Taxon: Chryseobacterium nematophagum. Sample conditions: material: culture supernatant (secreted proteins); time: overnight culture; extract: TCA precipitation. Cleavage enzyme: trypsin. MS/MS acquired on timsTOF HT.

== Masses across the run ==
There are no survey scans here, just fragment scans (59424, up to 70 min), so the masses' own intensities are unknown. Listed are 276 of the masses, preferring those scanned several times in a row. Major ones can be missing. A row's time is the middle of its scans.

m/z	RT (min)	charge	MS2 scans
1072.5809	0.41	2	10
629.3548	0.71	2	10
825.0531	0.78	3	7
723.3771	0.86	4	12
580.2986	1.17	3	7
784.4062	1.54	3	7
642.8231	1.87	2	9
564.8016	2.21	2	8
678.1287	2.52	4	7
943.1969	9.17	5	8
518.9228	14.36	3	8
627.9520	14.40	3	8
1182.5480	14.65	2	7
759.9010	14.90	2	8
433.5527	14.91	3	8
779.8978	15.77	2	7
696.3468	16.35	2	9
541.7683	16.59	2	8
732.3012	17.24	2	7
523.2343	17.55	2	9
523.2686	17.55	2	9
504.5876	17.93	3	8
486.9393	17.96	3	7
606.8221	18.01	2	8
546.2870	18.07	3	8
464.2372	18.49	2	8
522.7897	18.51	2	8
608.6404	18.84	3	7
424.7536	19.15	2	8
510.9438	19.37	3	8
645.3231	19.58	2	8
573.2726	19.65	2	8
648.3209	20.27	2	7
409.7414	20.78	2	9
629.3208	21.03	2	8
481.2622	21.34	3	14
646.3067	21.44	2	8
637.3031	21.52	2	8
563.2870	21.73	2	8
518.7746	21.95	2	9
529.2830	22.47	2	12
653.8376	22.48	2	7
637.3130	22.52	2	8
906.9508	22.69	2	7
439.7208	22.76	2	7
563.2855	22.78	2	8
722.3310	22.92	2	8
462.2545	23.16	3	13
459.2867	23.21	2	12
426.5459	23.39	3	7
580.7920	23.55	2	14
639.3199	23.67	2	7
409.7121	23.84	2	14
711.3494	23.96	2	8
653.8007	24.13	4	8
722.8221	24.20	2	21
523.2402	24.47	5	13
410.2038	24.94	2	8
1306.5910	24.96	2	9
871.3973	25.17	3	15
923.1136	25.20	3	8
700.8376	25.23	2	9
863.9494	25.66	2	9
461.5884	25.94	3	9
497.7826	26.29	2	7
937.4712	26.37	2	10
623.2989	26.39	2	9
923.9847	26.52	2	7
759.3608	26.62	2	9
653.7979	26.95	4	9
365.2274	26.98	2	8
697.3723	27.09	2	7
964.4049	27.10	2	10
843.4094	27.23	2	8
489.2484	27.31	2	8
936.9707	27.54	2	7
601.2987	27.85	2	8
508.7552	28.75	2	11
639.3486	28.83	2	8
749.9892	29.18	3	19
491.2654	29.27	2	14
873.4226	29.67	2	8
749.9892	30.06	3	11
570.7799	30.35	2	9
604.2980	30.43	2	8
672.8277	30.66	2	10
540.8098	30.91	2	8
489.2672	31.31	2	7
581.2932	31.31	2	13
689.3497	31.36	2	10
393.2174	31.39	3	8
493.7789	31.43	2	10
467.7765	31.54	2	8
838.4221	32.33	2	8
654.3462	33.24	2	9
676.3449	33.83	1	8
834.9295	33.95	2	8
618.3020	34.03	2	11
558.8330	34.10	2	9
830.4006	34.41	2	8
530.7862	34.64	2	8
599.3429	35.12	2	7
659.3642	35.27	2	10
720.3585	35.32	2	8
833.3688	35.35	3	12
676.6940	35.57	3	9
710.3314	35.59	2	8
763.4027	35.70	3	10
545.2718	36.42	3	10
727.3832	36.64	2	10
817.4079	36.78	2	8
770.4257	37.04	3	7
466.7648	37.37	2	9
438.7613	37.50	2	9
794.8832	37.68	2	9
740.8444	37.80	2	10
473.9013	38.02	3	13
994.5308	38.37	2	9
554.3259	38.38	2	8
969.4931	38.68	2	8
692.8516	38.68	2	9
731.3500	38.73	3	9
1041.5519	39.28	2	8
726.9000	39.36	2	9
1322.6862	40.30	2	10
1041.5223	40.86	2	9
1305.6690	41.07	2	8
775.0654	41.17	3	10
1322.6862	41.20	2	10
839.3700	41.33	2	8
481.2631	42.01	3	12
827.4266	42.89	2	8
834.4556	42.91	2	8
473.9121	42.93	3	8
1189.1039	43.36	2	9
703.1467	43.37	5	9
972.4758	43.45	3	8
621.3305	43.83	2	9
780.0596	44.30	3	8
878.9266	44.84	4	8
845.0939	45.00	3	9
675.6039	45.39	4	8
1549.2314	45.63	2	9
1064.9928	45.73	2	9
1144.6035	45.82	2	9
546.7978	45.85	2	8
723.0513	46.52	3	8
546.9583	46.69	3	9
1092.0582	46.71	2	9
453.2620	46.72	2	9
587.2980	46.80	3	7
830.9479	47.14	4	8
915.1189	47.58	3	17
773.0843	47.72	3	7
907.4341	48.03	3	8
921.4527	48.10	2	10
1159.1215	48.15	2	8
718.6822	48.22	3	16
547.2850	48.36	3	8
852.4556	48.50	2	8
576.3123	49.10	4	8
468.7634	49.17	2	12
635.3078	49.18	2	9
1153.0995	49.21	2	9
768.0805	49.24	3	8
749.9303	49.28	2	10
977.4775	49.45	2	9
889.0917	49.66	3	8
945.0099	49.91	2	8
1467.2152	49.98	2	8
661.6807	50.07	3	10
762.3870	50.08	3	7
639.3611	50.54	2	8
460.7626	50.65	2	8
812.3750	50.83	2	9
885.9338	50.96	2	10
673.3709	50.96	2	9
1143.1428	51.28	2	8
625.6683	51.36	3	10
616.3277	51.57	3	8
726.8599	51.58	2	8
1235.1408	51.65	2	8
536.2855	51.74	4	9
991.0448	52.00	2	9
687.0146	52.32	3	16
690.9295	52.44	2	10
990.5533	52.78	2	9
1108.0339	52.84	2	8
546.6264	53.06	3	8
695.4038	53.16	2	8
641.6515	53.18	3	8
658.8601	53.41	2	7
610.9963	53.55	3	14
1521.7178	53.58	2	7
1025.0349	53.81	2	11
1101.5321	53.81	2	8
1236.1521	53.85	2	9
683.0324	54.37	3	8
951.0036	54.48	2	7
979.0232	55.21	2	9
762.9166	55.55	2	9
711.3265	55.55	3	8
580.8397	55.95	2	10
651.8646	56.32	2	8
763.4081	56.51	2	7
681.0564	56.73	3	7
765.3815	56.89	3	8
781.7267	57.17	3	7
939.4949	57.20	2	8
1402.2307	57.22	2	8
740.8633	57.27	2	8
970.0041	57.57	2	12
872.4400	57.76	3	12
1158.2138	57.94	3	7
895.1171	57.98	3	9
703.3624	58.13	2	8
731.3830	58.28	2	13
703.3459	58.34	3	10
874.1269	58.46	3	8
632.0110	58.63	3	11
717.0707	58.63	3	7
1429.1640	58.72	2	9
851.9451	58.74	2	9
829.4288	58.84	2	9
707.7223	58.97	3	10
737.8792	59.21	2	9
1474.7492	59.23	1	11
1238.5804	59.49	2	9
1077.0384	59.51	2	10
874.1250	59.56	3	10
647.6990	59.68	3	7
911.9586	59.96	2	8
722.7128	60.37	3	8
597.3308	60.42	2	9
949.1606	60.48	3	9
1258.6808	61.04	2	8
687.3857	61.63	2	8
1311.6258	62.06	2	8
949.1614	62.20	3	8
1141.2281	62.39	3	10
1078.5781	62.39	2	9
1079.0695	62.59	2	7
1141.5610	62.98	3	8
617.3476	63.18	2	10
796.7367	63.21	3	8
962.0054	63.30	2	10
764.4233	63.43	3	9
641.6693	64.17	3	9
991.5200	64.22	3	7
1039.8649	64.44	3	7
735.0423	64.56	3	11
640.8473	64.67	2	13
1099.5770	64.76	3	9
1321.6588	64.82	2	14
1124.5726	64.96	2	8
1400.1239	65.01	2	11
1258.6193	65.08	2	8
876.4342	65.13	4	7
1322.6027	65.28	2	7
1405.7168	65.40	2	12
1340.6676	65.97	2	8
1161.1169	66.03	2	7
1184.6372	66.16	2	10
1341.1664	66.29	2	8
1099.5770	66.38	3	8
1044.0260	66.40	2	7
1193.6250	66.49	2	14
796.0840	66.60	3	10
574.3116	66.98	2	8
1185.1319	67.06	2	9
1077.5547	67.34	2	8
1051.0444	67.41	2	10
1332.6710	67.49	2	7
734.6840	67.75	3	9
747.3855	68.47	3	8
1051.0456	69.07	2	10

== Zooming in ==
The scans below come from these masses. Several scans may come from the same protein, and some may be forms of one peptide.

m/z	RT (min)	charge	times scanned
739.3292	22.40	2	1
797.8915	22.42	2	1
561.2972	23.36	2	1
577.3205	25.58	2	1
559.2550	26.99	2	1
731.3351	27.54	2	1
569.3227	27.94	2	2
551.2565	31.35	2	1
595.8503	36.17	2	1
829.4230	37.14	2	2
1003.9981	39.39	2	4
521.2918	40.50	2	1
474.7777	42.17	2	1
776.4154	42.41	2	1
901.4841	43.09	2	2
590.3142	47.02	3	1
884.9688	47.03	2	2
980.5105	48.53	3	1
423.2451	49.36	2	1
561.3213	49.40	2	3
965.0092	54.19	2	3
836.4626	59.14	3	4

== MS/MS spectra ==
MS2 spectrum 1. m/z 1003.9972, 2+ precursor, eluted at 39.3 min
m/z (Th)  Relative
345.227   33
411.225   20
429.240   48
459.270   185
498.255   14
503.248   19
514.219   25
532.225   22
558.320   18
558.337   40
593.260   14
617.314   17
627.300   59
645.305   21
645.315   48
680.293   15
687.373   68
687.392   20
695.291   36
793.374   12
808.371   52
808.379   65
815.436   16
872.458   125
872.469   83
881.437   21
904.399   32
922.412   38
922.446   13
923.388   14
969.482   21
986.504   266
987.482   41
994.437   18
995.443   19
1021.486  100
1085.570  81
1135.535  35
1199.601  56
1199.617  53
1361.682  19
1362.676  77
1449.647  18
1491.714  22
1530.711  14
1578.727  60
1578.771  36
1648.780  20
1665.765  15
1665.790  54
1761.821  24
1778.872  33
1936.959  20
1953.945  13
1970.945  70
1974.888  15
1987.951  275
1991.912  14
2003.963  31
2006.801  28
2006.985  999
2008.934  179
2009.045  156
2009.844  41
Peak identities: {"345.227": "y3", "459.270": "y4", "558.337": "y5", "687.373": "y6", "815.436": "y7", "872.458": "y8", "986.504": "y9", "1085.570": "y10", "1199.617": "y11", "1362.676": "y12", "1491.714": "y13", "1578.771": "y14", "1665.790": "y15", "1778.872": "y16", "429.240": "b4", "645.305": "b6", "808.371": "b7", "922.412": "b8", "1021.486": "b9", "1135.535": "b10", "1449.647": "b13", "969.482": "y9-NH3", "1648.780": "y15-NH3", "1761.821": "y16-NH3", "881.437": "y16-NH3 2+", "411.225": "b4-H2O", "498.255": "b5-H2O", "627.300": "b6-H2O", "904.399": "b8-H2O", "1530.711": "b14-H2O", "617.314": "a6", "2006.985": "prec"}
Suggested sequence: LDISSEYNVNGQEVNIGR (very strong)

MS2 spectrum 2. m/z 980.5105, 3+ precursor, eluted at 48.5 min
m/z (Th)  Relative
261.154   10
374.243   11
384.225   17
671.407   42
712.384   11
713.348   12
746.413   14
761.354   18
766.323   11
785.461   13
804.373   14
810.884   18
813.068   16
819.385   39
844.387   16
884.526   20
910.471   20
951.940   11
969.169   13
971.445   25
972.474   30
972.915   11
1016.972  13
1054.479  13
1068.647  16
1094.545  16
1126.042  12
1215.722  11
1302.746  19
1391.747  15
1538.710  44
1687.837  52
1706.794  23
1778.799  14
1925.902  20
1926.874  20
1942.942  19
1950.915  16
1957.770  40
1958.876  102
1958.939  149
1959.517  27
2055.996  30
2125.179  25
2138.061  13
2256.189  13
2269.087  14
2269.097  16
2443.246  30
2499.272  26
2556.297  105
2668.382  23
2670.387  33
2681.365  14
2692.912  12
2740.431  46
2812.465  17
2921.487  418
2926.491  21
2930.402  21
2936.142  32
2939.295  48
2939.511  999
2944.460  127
Peak identities: {"261.154": "y2", "374.243": "y3", "671.407": "y6", "785.461": "y7", "884.526": "y8", "1068.647": "y10", "1215.722": "y11", "1302.746": "y12", "2125.179": "y19", "2256.189": "y20", "2499.272": "y23", "2556.297": "y24", "2740.431": "y26", "384.225": "b4", "1538.710": "b15", "819.385": "b16 2+", "1942.942": "b19", "2055.996": "b20", "2269.097": "b22", "761.354": "b15-NH3 2+", "810.884": "b16-NH3 2+", "1706.794": "b17-H2O", "1925.902": "b19-NH3", "2138.061": "b21-NH3", "1126.042": "b22-H2O 2+", "2939.511": "prec"}
Suggested sequence: QAALGGDAMSIRDHDVSFAIVNPSLLNK (very strong)

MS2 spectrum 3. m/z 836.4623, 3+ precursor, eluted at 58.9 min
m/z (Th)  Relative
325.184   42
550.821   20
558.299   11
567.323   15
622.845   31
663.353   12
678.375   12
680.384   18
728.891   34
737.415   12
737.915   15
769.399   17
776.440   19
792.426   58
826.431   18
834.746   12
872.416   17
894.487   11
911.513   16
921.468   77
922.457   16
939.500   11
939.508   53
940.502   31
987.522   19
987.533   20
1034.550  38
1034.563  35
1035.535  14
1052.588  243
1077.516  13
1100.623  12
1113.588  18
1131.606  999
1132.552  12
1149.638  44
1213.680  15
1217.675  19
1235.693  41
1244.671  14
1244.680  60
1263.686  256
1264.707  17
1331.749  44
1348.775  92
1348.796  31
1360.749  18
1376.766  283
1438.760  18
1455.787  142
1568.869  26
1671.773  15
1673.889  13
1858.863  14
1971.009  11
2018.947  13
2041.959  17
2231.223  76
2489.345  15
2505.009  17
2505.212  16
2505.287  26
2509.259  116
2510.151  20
Peak identities: {"678.375": "y6", "792.426": "y7", "921.468": "y8", "1034.550": "y9", "1131.606": "y10", "1244.680": "y11", "622.845": "y11 2+", "1455.787": "y13", "1568.869": "y14", "2231.223": "y21", "769.399": "b7", "826.431": "b8", "939.508": "b9", "1052.588": "b10", "1149.638": "b11", "1263.686": "b12", "1376.766": "b13", "737.415": "b14 2+", "1113.588": "y10-H2O", "1438.760": "y13-NH3", "558.299": "b5-NH3", "911.513": "a9", "1235.693": "a12", "1348.775": "a13", "737.915": "b14 2+ 13C"}
Suggested sequence: YIANLGHGILPNIPLENAEAFIK (very strong)

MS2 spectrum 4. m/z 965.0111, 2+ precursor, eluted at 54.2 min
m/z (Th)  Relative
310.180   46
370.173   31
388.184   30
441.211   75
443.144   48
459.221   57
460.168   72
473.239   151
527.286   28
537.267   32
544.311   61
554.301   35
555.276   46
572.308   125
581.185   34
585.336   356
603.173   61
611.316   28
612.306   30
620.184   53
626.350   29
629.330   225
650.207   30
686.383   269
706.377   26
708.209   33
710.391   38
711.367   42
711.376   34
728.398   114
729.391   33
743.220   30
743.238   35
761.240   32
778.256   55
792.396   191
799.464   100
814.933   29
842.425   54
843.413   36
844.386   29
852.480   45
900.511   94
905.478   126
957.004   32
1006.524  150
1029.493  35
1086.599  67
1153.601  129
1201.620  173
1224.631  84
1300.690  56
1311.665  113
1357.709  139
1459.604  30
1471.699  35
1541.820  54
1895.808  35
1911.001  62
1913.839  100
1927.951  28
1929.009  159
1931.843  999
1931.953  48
Peak identities: {"585.336": "y5", "686.383": "y6", "799.464": "y7", "900.511": "y8", "1086.599": "y9", "1201.620": "y10", "1300.690": "y11", "1357.709": "y12", "1541.820": "y14", "814.933": "y15 2+", "388.184": "b4", "459.221": "b5", "572.308": "b6", "629.330": "b7", "728.398": "b8", "843.413": "b9", "1029.493": "b10", "370.173": "b4-H2O", "441.211": "b5-H2O", "554.301": "b6-H2O", "555.276": "b6-NH3", "611.316": "b7-H2O", "612.306": "b7-NH3", "710.391": "b8-H2O", "711.367": "b8-NH3", "544.311": "a6", "1929.009": "prec"}
Suggested sequence: SNVSALGVDWTITPELAR (very strong)

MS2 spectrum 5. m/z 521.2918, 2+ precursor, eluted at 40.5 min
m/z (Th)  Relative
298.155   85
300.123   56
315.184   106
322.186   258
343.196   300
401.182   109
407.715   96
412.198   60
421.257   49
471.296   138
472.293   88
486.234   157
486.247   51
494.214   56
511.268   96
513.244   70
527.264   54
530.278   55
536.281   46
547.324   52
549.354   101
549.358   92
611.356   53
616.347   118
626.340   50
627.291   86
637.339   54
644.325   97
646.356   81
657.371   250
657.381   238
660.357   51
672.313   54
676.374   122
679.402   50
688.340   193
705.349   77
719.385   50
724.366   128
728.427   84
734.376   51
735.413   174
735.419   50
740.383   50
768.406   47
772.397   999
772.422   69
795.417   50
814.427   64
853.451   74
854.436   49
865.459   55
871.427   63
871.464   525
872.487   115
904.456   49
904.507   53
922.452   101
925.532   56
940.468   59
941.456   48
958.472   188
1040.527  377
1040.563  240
Peak identities: {"343.196": "y3", "471.296": "y4", "657.371": "y5", "772.397": "y6", "871.464": "y7", "853.451": "y7-H2O", "854.436": "y7-NH3", "401.182": "int VDW"}
Suggested sequence: AVVDWKPNI (very strong)

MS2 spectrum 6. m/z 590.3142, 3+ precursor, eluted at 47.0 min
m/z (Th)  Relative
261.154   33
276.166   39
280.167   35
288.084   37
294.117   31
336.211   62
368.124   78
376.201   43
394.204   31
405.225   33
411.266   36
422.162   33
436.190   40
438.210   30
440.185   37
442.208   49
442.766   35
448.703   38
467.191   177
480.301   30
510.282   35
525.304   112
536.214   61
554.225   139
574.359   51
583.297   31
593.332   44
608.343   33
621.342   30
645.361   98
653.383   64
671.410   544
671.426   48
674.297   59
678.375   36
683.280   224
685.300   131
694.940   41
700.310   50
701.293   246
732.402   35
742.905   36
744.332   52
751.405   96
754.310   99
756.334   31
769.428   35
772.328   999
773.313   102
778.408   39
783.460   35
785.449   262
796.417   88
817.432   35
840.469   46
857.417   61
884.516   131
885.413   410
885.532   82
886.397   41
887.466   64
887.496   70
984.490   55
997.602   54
Relative to scan 2, this peptide measures about 1170.59 Da lighter. Recurring here: scan 2's y2, y6, y7 and y8. Shifted by that mass: scan 2's b15 to 368.124 (b3 here), b20 to 885.413 (b8 here).
Peak identities: {"261.154": "y2", "574.359": "y5", "671.410": "y6", "336.211": "y6 2+", "785.449": "y7", "884.516": "y8", "442.766": "y8 2+", "997.602": "y9", "368.124": "b3", "467.191": "b4", "554.225": "b5", "701.293": "b6", "772.328": "b7", "885.413": "b8", "984.490": "b9", "536.214": "b5-H2O", "683.280": "b6-H2O", "754.310": "b7-H2O", "744.332": "a7", "857.417": "a8", "411.266": "int PSLL", "525.304": "int PSLLN"}
Suggested sequence: DHDVSFAIVNPSLLNK (very strong)

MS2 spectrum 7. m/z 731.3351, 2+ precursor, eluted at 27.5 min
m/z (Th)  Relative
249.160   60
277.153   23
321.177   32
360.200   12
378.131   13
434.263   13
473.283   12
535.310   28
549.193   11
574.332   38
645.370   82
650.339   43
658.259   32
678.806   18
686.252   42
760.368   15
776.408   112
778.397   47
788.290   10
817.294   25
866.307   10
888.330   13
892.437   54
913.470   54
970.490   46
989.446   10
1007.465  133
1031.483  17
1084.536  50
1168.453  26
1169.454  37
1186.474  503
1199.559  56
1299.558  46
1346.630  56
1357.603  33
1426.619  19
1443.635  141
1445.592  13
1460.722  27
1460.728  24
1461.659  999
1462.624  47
Peak identities: {"360.200": "y3", "473.283": "y4", "574.332": "y5", "645.370": "y6", "776.408": "y7", "913.470": "y8", "970.490": "y9", "1084.536": "y10", "1199.559": "y11", "1346.630": "y12", "378.131": "b3", "549.193": "b5", "686.252": "b6", "817.294": "b7", "888.330": "b8", "658.259": "a6", "1461.659": "prec"}
Suggested sequence: DFDNGHMATINAR (very strong)

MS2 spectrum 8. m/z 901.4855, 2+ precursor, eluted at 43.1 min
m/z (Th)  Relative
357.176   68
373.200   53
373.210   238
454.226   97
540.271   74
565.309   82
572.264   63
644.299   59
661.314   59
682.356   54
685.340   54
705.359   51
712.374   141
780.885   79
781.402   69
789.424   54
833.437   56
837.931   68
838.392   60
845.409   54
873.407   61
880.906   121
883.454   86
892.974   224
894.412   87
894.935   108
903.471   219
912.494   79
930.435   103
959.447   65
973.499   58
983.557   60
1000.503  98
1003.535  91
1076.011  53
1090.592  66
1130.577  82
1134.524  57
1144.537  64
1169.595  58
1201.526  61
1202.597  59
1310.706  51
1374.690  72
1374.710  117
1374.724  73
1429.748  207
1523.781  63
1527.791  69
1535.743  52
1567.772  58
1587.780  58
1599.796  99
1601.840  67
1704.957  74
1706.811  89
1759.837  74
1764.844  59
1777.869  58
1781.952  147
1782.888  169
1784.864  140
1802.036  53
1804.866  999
Peak identities: {"373.210": "y3", "833.437": "y7", "1003.535": "y9", "1090.592": "y10", "1374.710": "y12", "780.885": "y14 2+", "565.309": "b5", "712.374": "b6", "912.494": "b8", "1169.595": "b11", "1429.748": "b13", "781.402": "b7-H2O", "892.974": "prec-NH3 2+"}
Suggested sequence: KIADHFSIGAELFPEK (very strong)

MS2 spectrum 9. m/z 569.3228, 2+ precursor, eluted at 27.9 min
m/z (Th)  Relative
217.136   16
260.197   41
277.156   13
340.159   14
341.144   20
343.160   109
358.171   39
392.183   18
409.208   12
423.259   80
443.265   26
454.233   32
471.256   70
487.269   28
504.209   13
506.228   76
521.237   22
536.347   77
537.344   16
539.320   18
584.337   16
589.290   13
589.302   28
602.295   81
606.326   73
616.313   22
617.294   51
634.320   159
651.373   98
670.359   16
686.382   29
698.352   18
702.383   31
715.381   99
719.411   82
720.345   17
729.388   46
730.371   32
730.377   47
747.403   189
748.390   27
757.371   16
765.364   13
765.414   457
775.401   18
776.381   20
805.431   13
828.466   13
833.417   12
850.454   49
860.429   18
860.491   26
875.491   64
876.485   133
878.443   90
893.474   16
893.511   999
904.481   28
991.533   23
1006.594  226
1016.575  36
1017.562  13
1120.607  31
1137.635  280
Peak identities: {"260.197": "y2", "423.259": "y3", "536.347": "y4", "651.373": "y5", "765.414": "y6", "893.511": "y7", "1006.594": "y8", "487.269": "b4", "602.295": "b5", "715.381": "b6", "878.443": "b7", "991.533": "b8", "747.403": "y6-H2O", "748.390": "y6-NH3", "875.491": "y7-H2O", "876.485": "y7-NH3", "698.352": "b6-NH3", "860.429": "b7-H2O", "217.136": "a2", "850.454": "a7", "1137.635": "prec", "277.156": "int LY", "343.160": "int NDL", "358.171": "int KND", "392.183": "int DLY", "471.256": "int IKND", "506.228": "int NDLY"}
Suggested sequence: MIKNDLYLK (very strong)

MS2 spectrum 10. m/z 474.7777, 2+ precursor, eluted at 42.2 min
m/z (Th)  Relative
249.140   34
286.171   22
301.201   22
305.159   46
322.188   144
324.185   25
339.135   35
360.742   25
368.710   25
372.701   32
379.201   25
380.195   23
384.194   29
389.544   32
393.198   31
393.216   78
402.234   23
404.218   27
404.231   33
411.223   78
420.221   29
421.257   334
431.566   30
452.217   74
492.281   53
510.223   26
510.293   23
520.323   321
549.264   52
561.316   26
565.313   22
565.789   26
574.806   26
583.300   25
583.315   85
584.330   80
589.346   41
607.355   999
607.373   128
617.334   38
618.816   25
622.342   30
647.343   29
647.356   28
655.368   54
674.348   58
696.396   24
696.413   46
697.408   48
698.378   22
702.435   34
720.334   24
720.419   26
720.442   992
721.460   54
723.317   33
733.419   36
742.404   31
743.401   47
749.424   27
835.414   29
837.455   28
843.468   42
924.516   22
Peak identities: {"322.188": "y2", "421.257": "y3", "520.323": "y4", "607.355": "y5", "720.442": "y6", "305.159": "y2-NH3", "404.231": "y3-NH3", "589.346": "y5-H2O", "702.435": "y6-H2O", "411.223": "b4-H2O", "510.293": "b5-H2O"}
Suggested sequence: EVLSVVFR (very strong)

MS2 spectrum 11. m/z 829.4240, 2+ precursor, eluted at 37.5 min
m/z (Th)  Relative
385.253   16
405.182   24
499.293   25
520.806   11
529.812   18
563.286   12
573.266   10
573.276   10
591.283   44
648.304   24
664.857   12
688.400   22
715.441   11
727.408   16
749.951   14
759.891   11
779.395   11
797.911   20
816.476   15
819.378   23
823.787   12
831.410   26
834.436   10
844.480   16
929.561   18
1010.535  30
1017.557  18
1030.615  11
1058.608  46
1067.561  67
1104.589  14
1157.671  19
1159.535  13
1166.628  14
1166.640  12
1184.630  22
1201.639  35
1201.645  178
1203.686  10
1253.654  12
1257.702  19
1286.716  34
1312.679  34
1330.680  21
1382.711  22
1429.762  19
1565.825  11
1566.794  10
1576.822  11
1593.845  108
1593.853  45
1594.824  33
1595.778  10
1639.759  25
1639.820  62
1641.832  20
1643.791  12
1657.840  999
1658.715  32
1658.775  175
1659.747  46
Peak identities: {"385.253": "y3", "499.293": "y4", "727.408": "y6", "1010.535": "y8", "1067.561": "y9", "1166.628": "y10", "1253.654": "y11", "1382.711": "y12", "405.182": "b3", "591.283": "b5", "648.304": "b6", "1159.535": "b10", "573.266": "b5-H2O", "563.286": "a5", "1657.840": "prec"}
Suggested sequence: M(+15.99)KESVGPWLDNPIR (strong)

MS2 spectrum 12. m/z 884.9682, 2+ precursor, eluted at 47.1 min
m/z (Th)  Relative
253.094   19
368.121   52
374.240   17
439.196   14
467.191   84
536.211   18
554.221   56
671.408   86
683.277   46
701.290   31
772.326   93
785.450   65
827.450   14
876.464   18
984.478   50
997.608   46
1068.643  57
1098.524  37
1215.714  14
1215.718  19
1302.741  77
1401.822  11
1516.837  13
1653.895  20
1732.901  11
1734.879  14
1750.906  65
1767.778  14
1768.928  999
Same neutral mass as scan 6, at another charge and at about the same time. Shared peaks include that scan's b4, b5, b6, b7, b9, y6, y7 and y9.
Peak identities: {"374.240": "y3", "671.408": "y6", "785.450": "y7", "997.608": "y9", "1068.643": "y10", "1215.714": "y11", "1302.741": "y12", "1401.822": "y13", "1516.837": "y14", "1653.895": "y15", "827.450": "y15 2+", "253.094": "b2", "368.121": "b3", "467.191": "b4", "554.221": "b5", "701.290": "b6", "772.326": "b7", "984.478": "b9", "1098.524": "b10", "536.211": "b5-H2O", "683.277": "b6-H2O", "439.196": "a4", "1768.928": "prec"}
Suggested sequence: DHDVSFAIVNPSLLNK (very strong)

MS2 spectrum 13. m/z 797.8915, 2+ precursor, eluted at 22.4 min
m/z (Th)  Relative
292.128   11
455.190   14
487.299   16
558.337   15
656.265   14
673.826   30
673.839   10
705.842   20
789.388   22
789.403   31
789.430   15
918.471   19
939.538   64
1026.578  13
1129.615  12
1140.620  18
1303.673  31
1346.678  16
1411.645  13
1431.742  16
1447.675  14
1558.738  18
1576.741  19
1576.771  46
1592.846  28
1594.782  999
Peak identities: {"487.299": "y4", "558.337": "y5", "939.538": "y9", "1026.578": "y10", "1140.620": "y11", "1303.673": "y12", "1431.742": "y13", "292.128": "b2", "455.190": "b3", "656.265": "b5", "789.388": "prec-NH3 2+"}
Suggested sequence: YQYNSPANVASRPK (strong)

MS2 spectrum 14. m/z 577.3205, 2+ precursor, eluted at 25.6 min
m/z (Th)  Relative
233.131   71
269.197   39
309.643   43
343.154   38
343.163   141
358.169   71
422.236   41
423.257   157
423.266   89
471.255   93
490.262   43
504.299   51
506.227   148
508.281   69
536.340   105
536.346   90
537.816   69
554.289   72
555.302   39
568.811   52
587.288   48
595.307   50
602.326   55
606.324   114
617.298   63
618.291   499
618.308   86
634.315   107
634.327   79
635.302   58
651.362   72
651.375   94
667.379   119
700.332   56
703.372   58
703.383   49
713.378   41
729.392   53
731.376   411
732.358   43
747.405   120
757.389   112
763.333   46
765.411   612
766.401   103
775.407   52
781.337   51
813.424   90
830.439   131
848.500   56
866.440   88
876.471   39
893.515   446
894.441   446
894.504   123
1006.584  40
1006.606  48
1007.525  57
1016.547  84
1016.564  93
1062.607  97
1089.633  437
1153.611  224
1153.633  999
Relative to scan 9, this peptide measures about 16.00 Da heavier. Shared peaks include scan 9's y3, y4, y5, y6, y7 and y8. Moved by the same mass: that scan's b5 to 618.291, b6 to 731.376, b7 to 894.441, b8 to 1007.525.
Peak identities: {"423.257": "y3", "536.346": "y4", "651.375": "y5", "765.411": "y6", "893.515": "y7", "1006.584": "y8", "618.291": "b5", "309.643": "b5 2+", "731.376": "b6", "894.441": "b7", "1007.525": "b8", "747.405": "y6-H2O", "876.471": "y7-NH3", "554.289": "b5-CH4SO", "667.379": "b6-CH4SO", "713.378": "b6-H2O", "830.439": "b7-CH4SO", "233.131": "a2", "703.383": "a6", "866.440": "a7", "568.811": "prec-NH3 2+", "1153.633": "prec", "343.163": "int NDL", "358.169": "int KND", "471.255": "int IKND", "506.227": "int NDLY"}
Suggested sequence: M(+15.99)IKNDLYLK (very strong)

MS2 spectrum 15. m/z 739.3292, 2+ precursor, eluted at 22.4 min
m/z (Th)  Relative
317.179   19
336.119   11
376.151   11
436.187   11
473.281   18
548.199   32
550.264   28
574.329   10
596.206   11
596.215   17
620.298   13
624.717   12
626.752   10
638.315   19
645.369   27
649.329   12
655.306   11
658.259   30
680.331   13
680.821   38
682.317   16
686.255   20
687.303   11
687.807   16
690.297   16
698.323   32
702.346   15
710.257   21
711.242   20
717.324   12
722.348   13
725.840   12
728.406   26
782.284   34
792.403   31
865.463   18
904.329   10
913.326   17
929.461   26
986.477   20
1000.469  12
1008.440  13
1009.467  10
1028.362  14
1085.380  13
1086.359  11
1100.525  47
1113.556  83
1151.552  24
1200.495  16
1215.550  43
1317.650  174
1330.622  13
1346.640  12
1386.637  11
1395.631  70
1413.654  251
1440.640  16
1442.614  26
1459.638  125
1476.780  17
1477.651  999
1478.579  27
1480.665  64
Against scan 7, this peptide measures about 15.99 Da heavier. Recurring here: that scan's b6, y4, y5 and y6. Shifted by that mass: that scan's b8 to 904.329, y7 to 792.403, y8 to 929.461, y9 to 986.477, y10 to 1100.525.
Peak identities: {"473.281": "y4", "574.329": "y5", "645.369": "y6", "792.403": "y7", "929.461": "y8", "986.477": "y9", "1100.525": "y10", "1215.550": "y11", "686.255": "b6", "904.329": "b8", "728.406": "y7-CH4SO", "865.463": "y8-CH4SO", "1151.552": "y11-CH4SO", "658.259": "a6", "1477.651": "prec"}
Suggested sequence: DFDNGHM(+15.99)ATINAR (strong)

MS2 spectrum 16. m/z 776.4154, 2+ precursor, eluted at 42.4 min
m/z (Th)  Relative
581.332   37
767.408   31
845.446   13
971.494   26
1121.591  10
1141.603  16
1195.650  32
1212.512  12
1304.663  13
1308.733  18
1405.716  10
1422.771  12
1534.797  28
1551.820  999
Peak identities: {"581.332": "y5", "1195.650": "y10", "1308.733": "y11", "1422.771": "y12", "971.494": "b8", "1141.603": "b10", "1304.663": "b11", "1405.716": "b12", "767.408": "prec-H2O 2+", "1551.820": "prec"}
Suggested sequence: ENLPFRVDLGYTK (very strong)

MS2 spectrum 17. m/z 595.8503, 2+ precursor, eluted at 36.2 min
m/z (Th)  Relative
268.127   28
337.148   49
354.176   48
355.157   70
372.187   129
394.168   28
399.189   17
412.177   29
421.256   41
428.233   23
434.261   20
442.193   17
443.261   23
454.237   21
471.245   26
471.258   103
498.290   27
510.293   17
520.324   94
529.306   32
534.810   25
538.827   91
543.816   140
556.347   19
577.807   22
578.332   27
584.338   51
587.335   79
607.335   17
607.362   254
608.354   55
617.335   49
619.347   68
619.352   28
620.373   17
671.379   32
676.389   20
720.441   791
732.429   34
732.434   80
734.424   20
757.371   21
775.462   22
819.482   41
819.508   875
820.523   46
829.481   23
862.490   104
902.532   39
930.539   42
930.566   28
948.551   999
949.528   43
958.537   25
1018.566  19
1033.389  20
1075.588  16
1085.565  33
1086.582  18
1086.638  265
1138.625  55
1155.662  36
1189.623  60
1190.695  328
Relative to scan 10, this peptide measures about 242.15 Da heavier. The peaks in common include that scan's y3, y4, y5 and y6.
Peak identities: {"421.256": "y3", "520.324": "y4", "607.362": "y5", "720.441": "y6", "819.508": "y7", "948.551": "y8", "538.827": "y9 2+", "372.187": "b3", "471.258": "b4", "584.338": "b5", "671.379": "b6", "930.539": "y8-H2O", "354.176": "b3-H2O", "355.157": "b3-NH3", "443.261": "a4", "556.347": "a5", "587.335": "prec-NH3 2+", "1190.695": "prec"}
Suggested sequence: NKEVLSVVFR (very strong)

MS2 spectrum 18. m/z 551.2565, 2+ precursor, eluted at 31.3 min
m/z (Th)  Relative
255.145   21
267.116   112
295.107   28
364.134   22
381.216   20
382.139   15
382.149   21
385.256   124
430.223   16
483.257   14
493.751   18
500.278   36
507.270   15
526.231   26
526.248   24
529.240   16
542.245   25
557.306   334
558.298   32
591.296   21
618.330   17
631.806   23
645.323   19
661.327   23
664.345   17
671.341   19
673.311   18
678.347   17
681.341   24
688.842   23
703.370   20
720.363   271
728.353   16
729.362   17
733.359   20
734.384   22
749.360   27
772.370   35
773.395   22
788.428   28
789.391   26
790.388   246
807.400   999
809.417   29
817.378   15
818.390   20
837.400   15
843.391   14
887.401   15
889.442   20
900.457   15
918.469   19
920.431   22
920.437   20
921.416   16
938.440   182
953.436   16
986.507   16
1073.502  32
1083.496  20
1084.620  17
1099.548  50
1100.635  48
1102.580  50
Peak identities: {"385.256": "y3", "500.278": "y4", "557.306": "y5", "720.363": "y6", "807.400": "y7", "938.440": "y8", "295.107": "b2", "382.139": "b3", "255.145": "y2-NH3", "483.257": "y4-NH3", "789.391": "y7-H2O", "790.388": "y7-NH3", "920.431": "y8-H2O", "921.416": "y8-NH3", "364.134": "b3-H2O", "267.116": "a2", "542.245": "prec-H2O 2+"}
Suggested sequence: YMSYGDIPR (very strong)

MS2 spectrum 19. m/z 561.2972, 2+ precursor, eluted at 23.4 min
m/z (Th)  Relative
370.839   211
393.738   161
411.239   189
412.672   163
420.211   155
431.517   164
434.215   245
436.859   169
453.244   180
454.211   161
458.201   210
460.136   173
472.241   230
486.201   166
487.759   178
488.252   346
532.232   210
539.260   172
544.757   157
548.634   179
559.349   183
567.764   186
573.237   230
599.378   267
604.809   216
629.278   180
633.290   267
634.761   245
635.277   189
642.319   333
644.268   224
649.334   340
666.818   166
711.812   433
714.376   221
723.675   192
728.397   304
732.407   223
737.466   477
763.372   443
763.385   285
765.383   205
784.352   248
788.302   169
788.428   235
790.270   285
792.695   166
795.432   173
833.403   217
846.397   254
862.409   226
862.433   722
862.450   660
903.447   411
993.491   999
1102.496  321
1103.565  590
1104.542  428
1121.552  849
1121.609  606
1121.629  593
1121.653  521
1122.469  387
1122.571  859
Peak identities: {"649.334": "y5", "763.372": "y6", "862.450": "y7", "993.491": "y8"}
Suggested sequence: KMVNEMITR (strong)

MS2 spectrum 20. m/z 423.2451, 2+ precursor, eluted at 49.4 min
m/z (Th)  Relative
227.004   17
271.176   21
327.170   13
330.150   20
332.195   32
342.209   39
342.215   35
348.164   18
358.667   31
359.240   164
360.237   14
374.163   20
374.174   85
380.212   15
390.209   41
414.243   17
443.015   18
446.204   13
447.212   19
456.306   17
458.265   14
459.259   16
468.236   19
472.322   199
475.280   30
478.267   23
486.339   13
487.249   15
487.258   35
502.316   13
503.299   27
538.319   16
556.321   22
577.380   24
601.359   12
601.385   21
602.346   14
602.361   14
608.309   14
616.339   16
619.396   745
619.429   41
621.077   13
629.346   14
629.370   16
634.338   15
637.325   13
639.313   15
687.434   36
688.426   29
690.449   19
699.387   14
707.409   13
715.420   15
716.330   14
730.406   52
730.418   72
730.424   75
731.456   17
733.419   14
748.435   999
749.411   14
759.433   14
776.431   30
Peak identities: {"359.240": "y3", "472.322": "y4", "619.396": "y5", "748.435": "y6", "374.174": "b3", "487.258": "b4", "271.176": "y2-NH3", "342.215": "y3-NH3", "602.361": "y5-NH3", "730.424": "y6-H2O", "459.259": "a4", "414.243": "prec-H2O 2+", "332.195": "int FIA"}
Suggested sequence: PEFIALR (strong)

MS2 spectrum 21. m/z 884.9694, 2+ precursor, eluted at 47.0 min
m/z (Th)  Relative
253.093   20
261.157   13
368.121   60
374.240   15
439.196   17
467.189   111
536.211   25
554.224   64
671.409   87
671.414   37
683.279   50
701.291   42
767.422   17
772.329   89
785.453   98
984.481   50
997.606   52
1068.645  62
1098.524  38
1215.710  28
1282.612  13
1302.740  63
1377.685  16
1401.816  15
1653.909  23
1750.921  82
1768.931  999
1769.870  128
The same precursor as scan 12 and at about the same time. Shared peaks include scan 12's y6, y7, y9, y10, y11, y12, y13 and y15.
Peak identities: {"261.157": "y2", "374.240": "y3", "671.409": "y6", "785.453": "y7", "997.606": "y9", "1068.645": "y10", "1215.710": "y11", "1302.740": "y12", "1401.816": "y13", "1653.909": "y15", "253.093": "b2", "368.121": "b3", "467.189": "b4", "554.224": "b5", "701.291": "b6", "772.329": "b7", "984.481": "b9", "1098.524": "b10", "1282.612": "b12", "536.211": "b5-H2O", "683.279": "b6-H2O", "1377.685": "b13-H2O", "439.196": "a4", "1768.931": "prec"}
Suggested sequence: DHDVSFAIVNPSLLNK (very strong)

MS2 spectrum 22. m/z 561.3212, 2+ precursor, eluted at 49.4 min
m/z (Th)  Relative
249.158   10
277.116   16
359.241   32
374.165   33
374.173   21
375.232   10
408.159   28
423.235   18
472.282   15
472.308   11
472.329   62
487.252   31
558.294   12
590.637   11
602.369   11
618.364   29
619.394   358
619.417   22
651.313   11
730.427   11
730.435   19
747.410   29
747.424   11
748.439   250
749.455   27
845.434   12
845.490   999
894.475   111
Against scan 20, this peptide measures about 276.15 Da heavier. Recurring here: scan 20's y3, y4, y5 and y6.
Peak identities: {"359.241": "y3", "472.329": "y4", "619.394": "y5", "748.439": "y6", "845.490": "y7", "602.369": "y5-NH3", "730.427": "y6-H2O", "249.158": "a2", "374.173": "int PEF", "558.294": "int PEFIA"}
Suggested sequence: YLPEFIALR (very strong)

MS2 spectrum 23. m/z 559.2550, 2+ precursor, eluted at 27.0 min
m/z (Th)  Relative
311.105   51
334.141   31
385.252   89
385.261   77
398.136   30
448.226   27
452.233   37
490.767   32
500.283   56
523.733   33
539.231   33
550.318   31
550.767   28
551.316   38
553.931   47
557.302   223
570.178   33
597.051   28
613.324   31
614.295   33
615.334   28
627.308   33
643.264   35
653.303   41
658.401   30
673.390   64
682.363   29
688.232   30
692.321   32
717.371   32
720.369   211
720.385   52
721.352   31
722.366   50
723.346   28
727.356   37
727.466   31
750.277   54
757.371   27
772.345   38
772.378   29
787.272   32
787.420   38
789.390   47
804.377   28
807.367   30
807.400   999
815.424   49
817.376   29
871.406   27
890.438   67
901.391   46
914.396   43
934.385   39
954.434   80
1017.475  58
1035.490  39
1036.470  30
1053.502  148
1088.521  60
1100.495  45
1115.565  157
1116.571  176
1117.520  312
Against scan 18, the neutral mass is about 16.00 Da heavier. Recurring here: scan 18's y3, y4, y5, y6 and y7. Moved by the same mass: scan 18's b2 to 311.105, b3 to 398.136, y8 to 954.434.
Peak identities: {"385.252": "y3", "500.283": "y4", "557.302": "y5", "720.369": "y6", "807.400": "y7", "954.434": "y8", "311.105": "b2", "398.136": "b3", "789.390": "y7-H2O", "890.438": "y8-CH4SO", "334.141": "b3-CH4SO"}
Suggested sequence: YM(+15.99)SYGDIPR (very strong)

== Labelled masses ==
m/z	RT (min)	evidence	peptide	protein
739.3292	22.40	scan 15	DFDNGHM(+15.99)ATINAR	Penicillin-binding protein (A0A3M7LD58)
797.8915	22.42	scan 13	YQYNSPANVASRPK	T9SS C-terminal target domain-containing protein (A0A3M7LDK6)
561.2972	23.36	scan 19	KMVNEMITR	hemE
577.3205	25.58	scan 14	M(+15.99)IKNDLYLK	hemE
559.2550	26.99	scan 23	YM(+15.99)SYGDIPR	Penicillin-binding protein (A0A3M7LD58)
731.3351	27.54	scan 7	DFDNGHMATINAR	Penicillin-binding protein (A0A3M7LD58)
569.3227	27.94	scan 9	MIKNDLYLK	hemE
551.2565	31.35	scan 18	YMSYGDIPR	Penicillin-binding protein (A0A3M7LD58)
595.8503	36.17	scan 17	NKEVLSVVFR	Penicillin-binding protein (A0A3M7LD58)
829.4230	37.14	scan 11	M(+15.99)KESVGPWLDNPIR	hemE
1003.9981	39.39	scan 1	LDISSEYNVNGQEVNIGR	Penicillin-binding protein (A0A3M7LD58)
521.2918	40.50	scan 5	AVVDWKPNI	hemE
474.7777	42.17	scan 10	EVLSVVFR	Penicillin-binding protein (A0A3M7LD58)
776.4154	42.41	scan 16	ENLPFRVDLGYTK	Penicillin-binding protein (A0A3M7LD58)
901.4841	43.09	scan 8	KIADHFSIGAELFPEK	Penicillin-binding protein (A0A3M7LD58)
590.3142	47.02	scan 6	DHDVSFAIVNPSLLNK	Penicillin-binding protein (A0A3M7LD58)
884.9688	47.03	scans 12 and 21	DHDVSFAIVNPSLLNK	Penicillin-binding protein (A0A3M7LD58)
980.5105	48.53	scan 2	QAALGGDAMSIRDHDVSFAIVNPSLLNK	Penicillin-binding protein (A0A3M7LD58)
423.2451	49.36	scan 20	PEFIALR	hemE
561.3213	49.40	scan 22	YLPEFIALR	hemE
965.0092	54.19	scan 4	SNVSALGVDWTITPELAR	hemE
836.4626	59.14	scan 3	YIANLGHGILPNIPLENAEAFIK	hemE

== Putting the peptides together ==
- Scans 1, 2, 6, 7, 8, 10, 12, 15, 16, 17, 18, 21 and 23: 9 peptides of Penicillin-binding protein (D1632_10505, A0A3M7LD58). These scans cover residues 36-63, 90-111, 175-184, 198-210 and 229-262 of its 330 residues.
- Scans 3, 4, 5, 9, 11, 14, 19, 20 and 22: 8 peptides of Uroporphyrinogen decarboxylase (hemE, A0A3M7LEF6). These scans cover residues 1-9, 30-38, 88-101, 254-271, 298-306 and 312-343 of its 343 residues.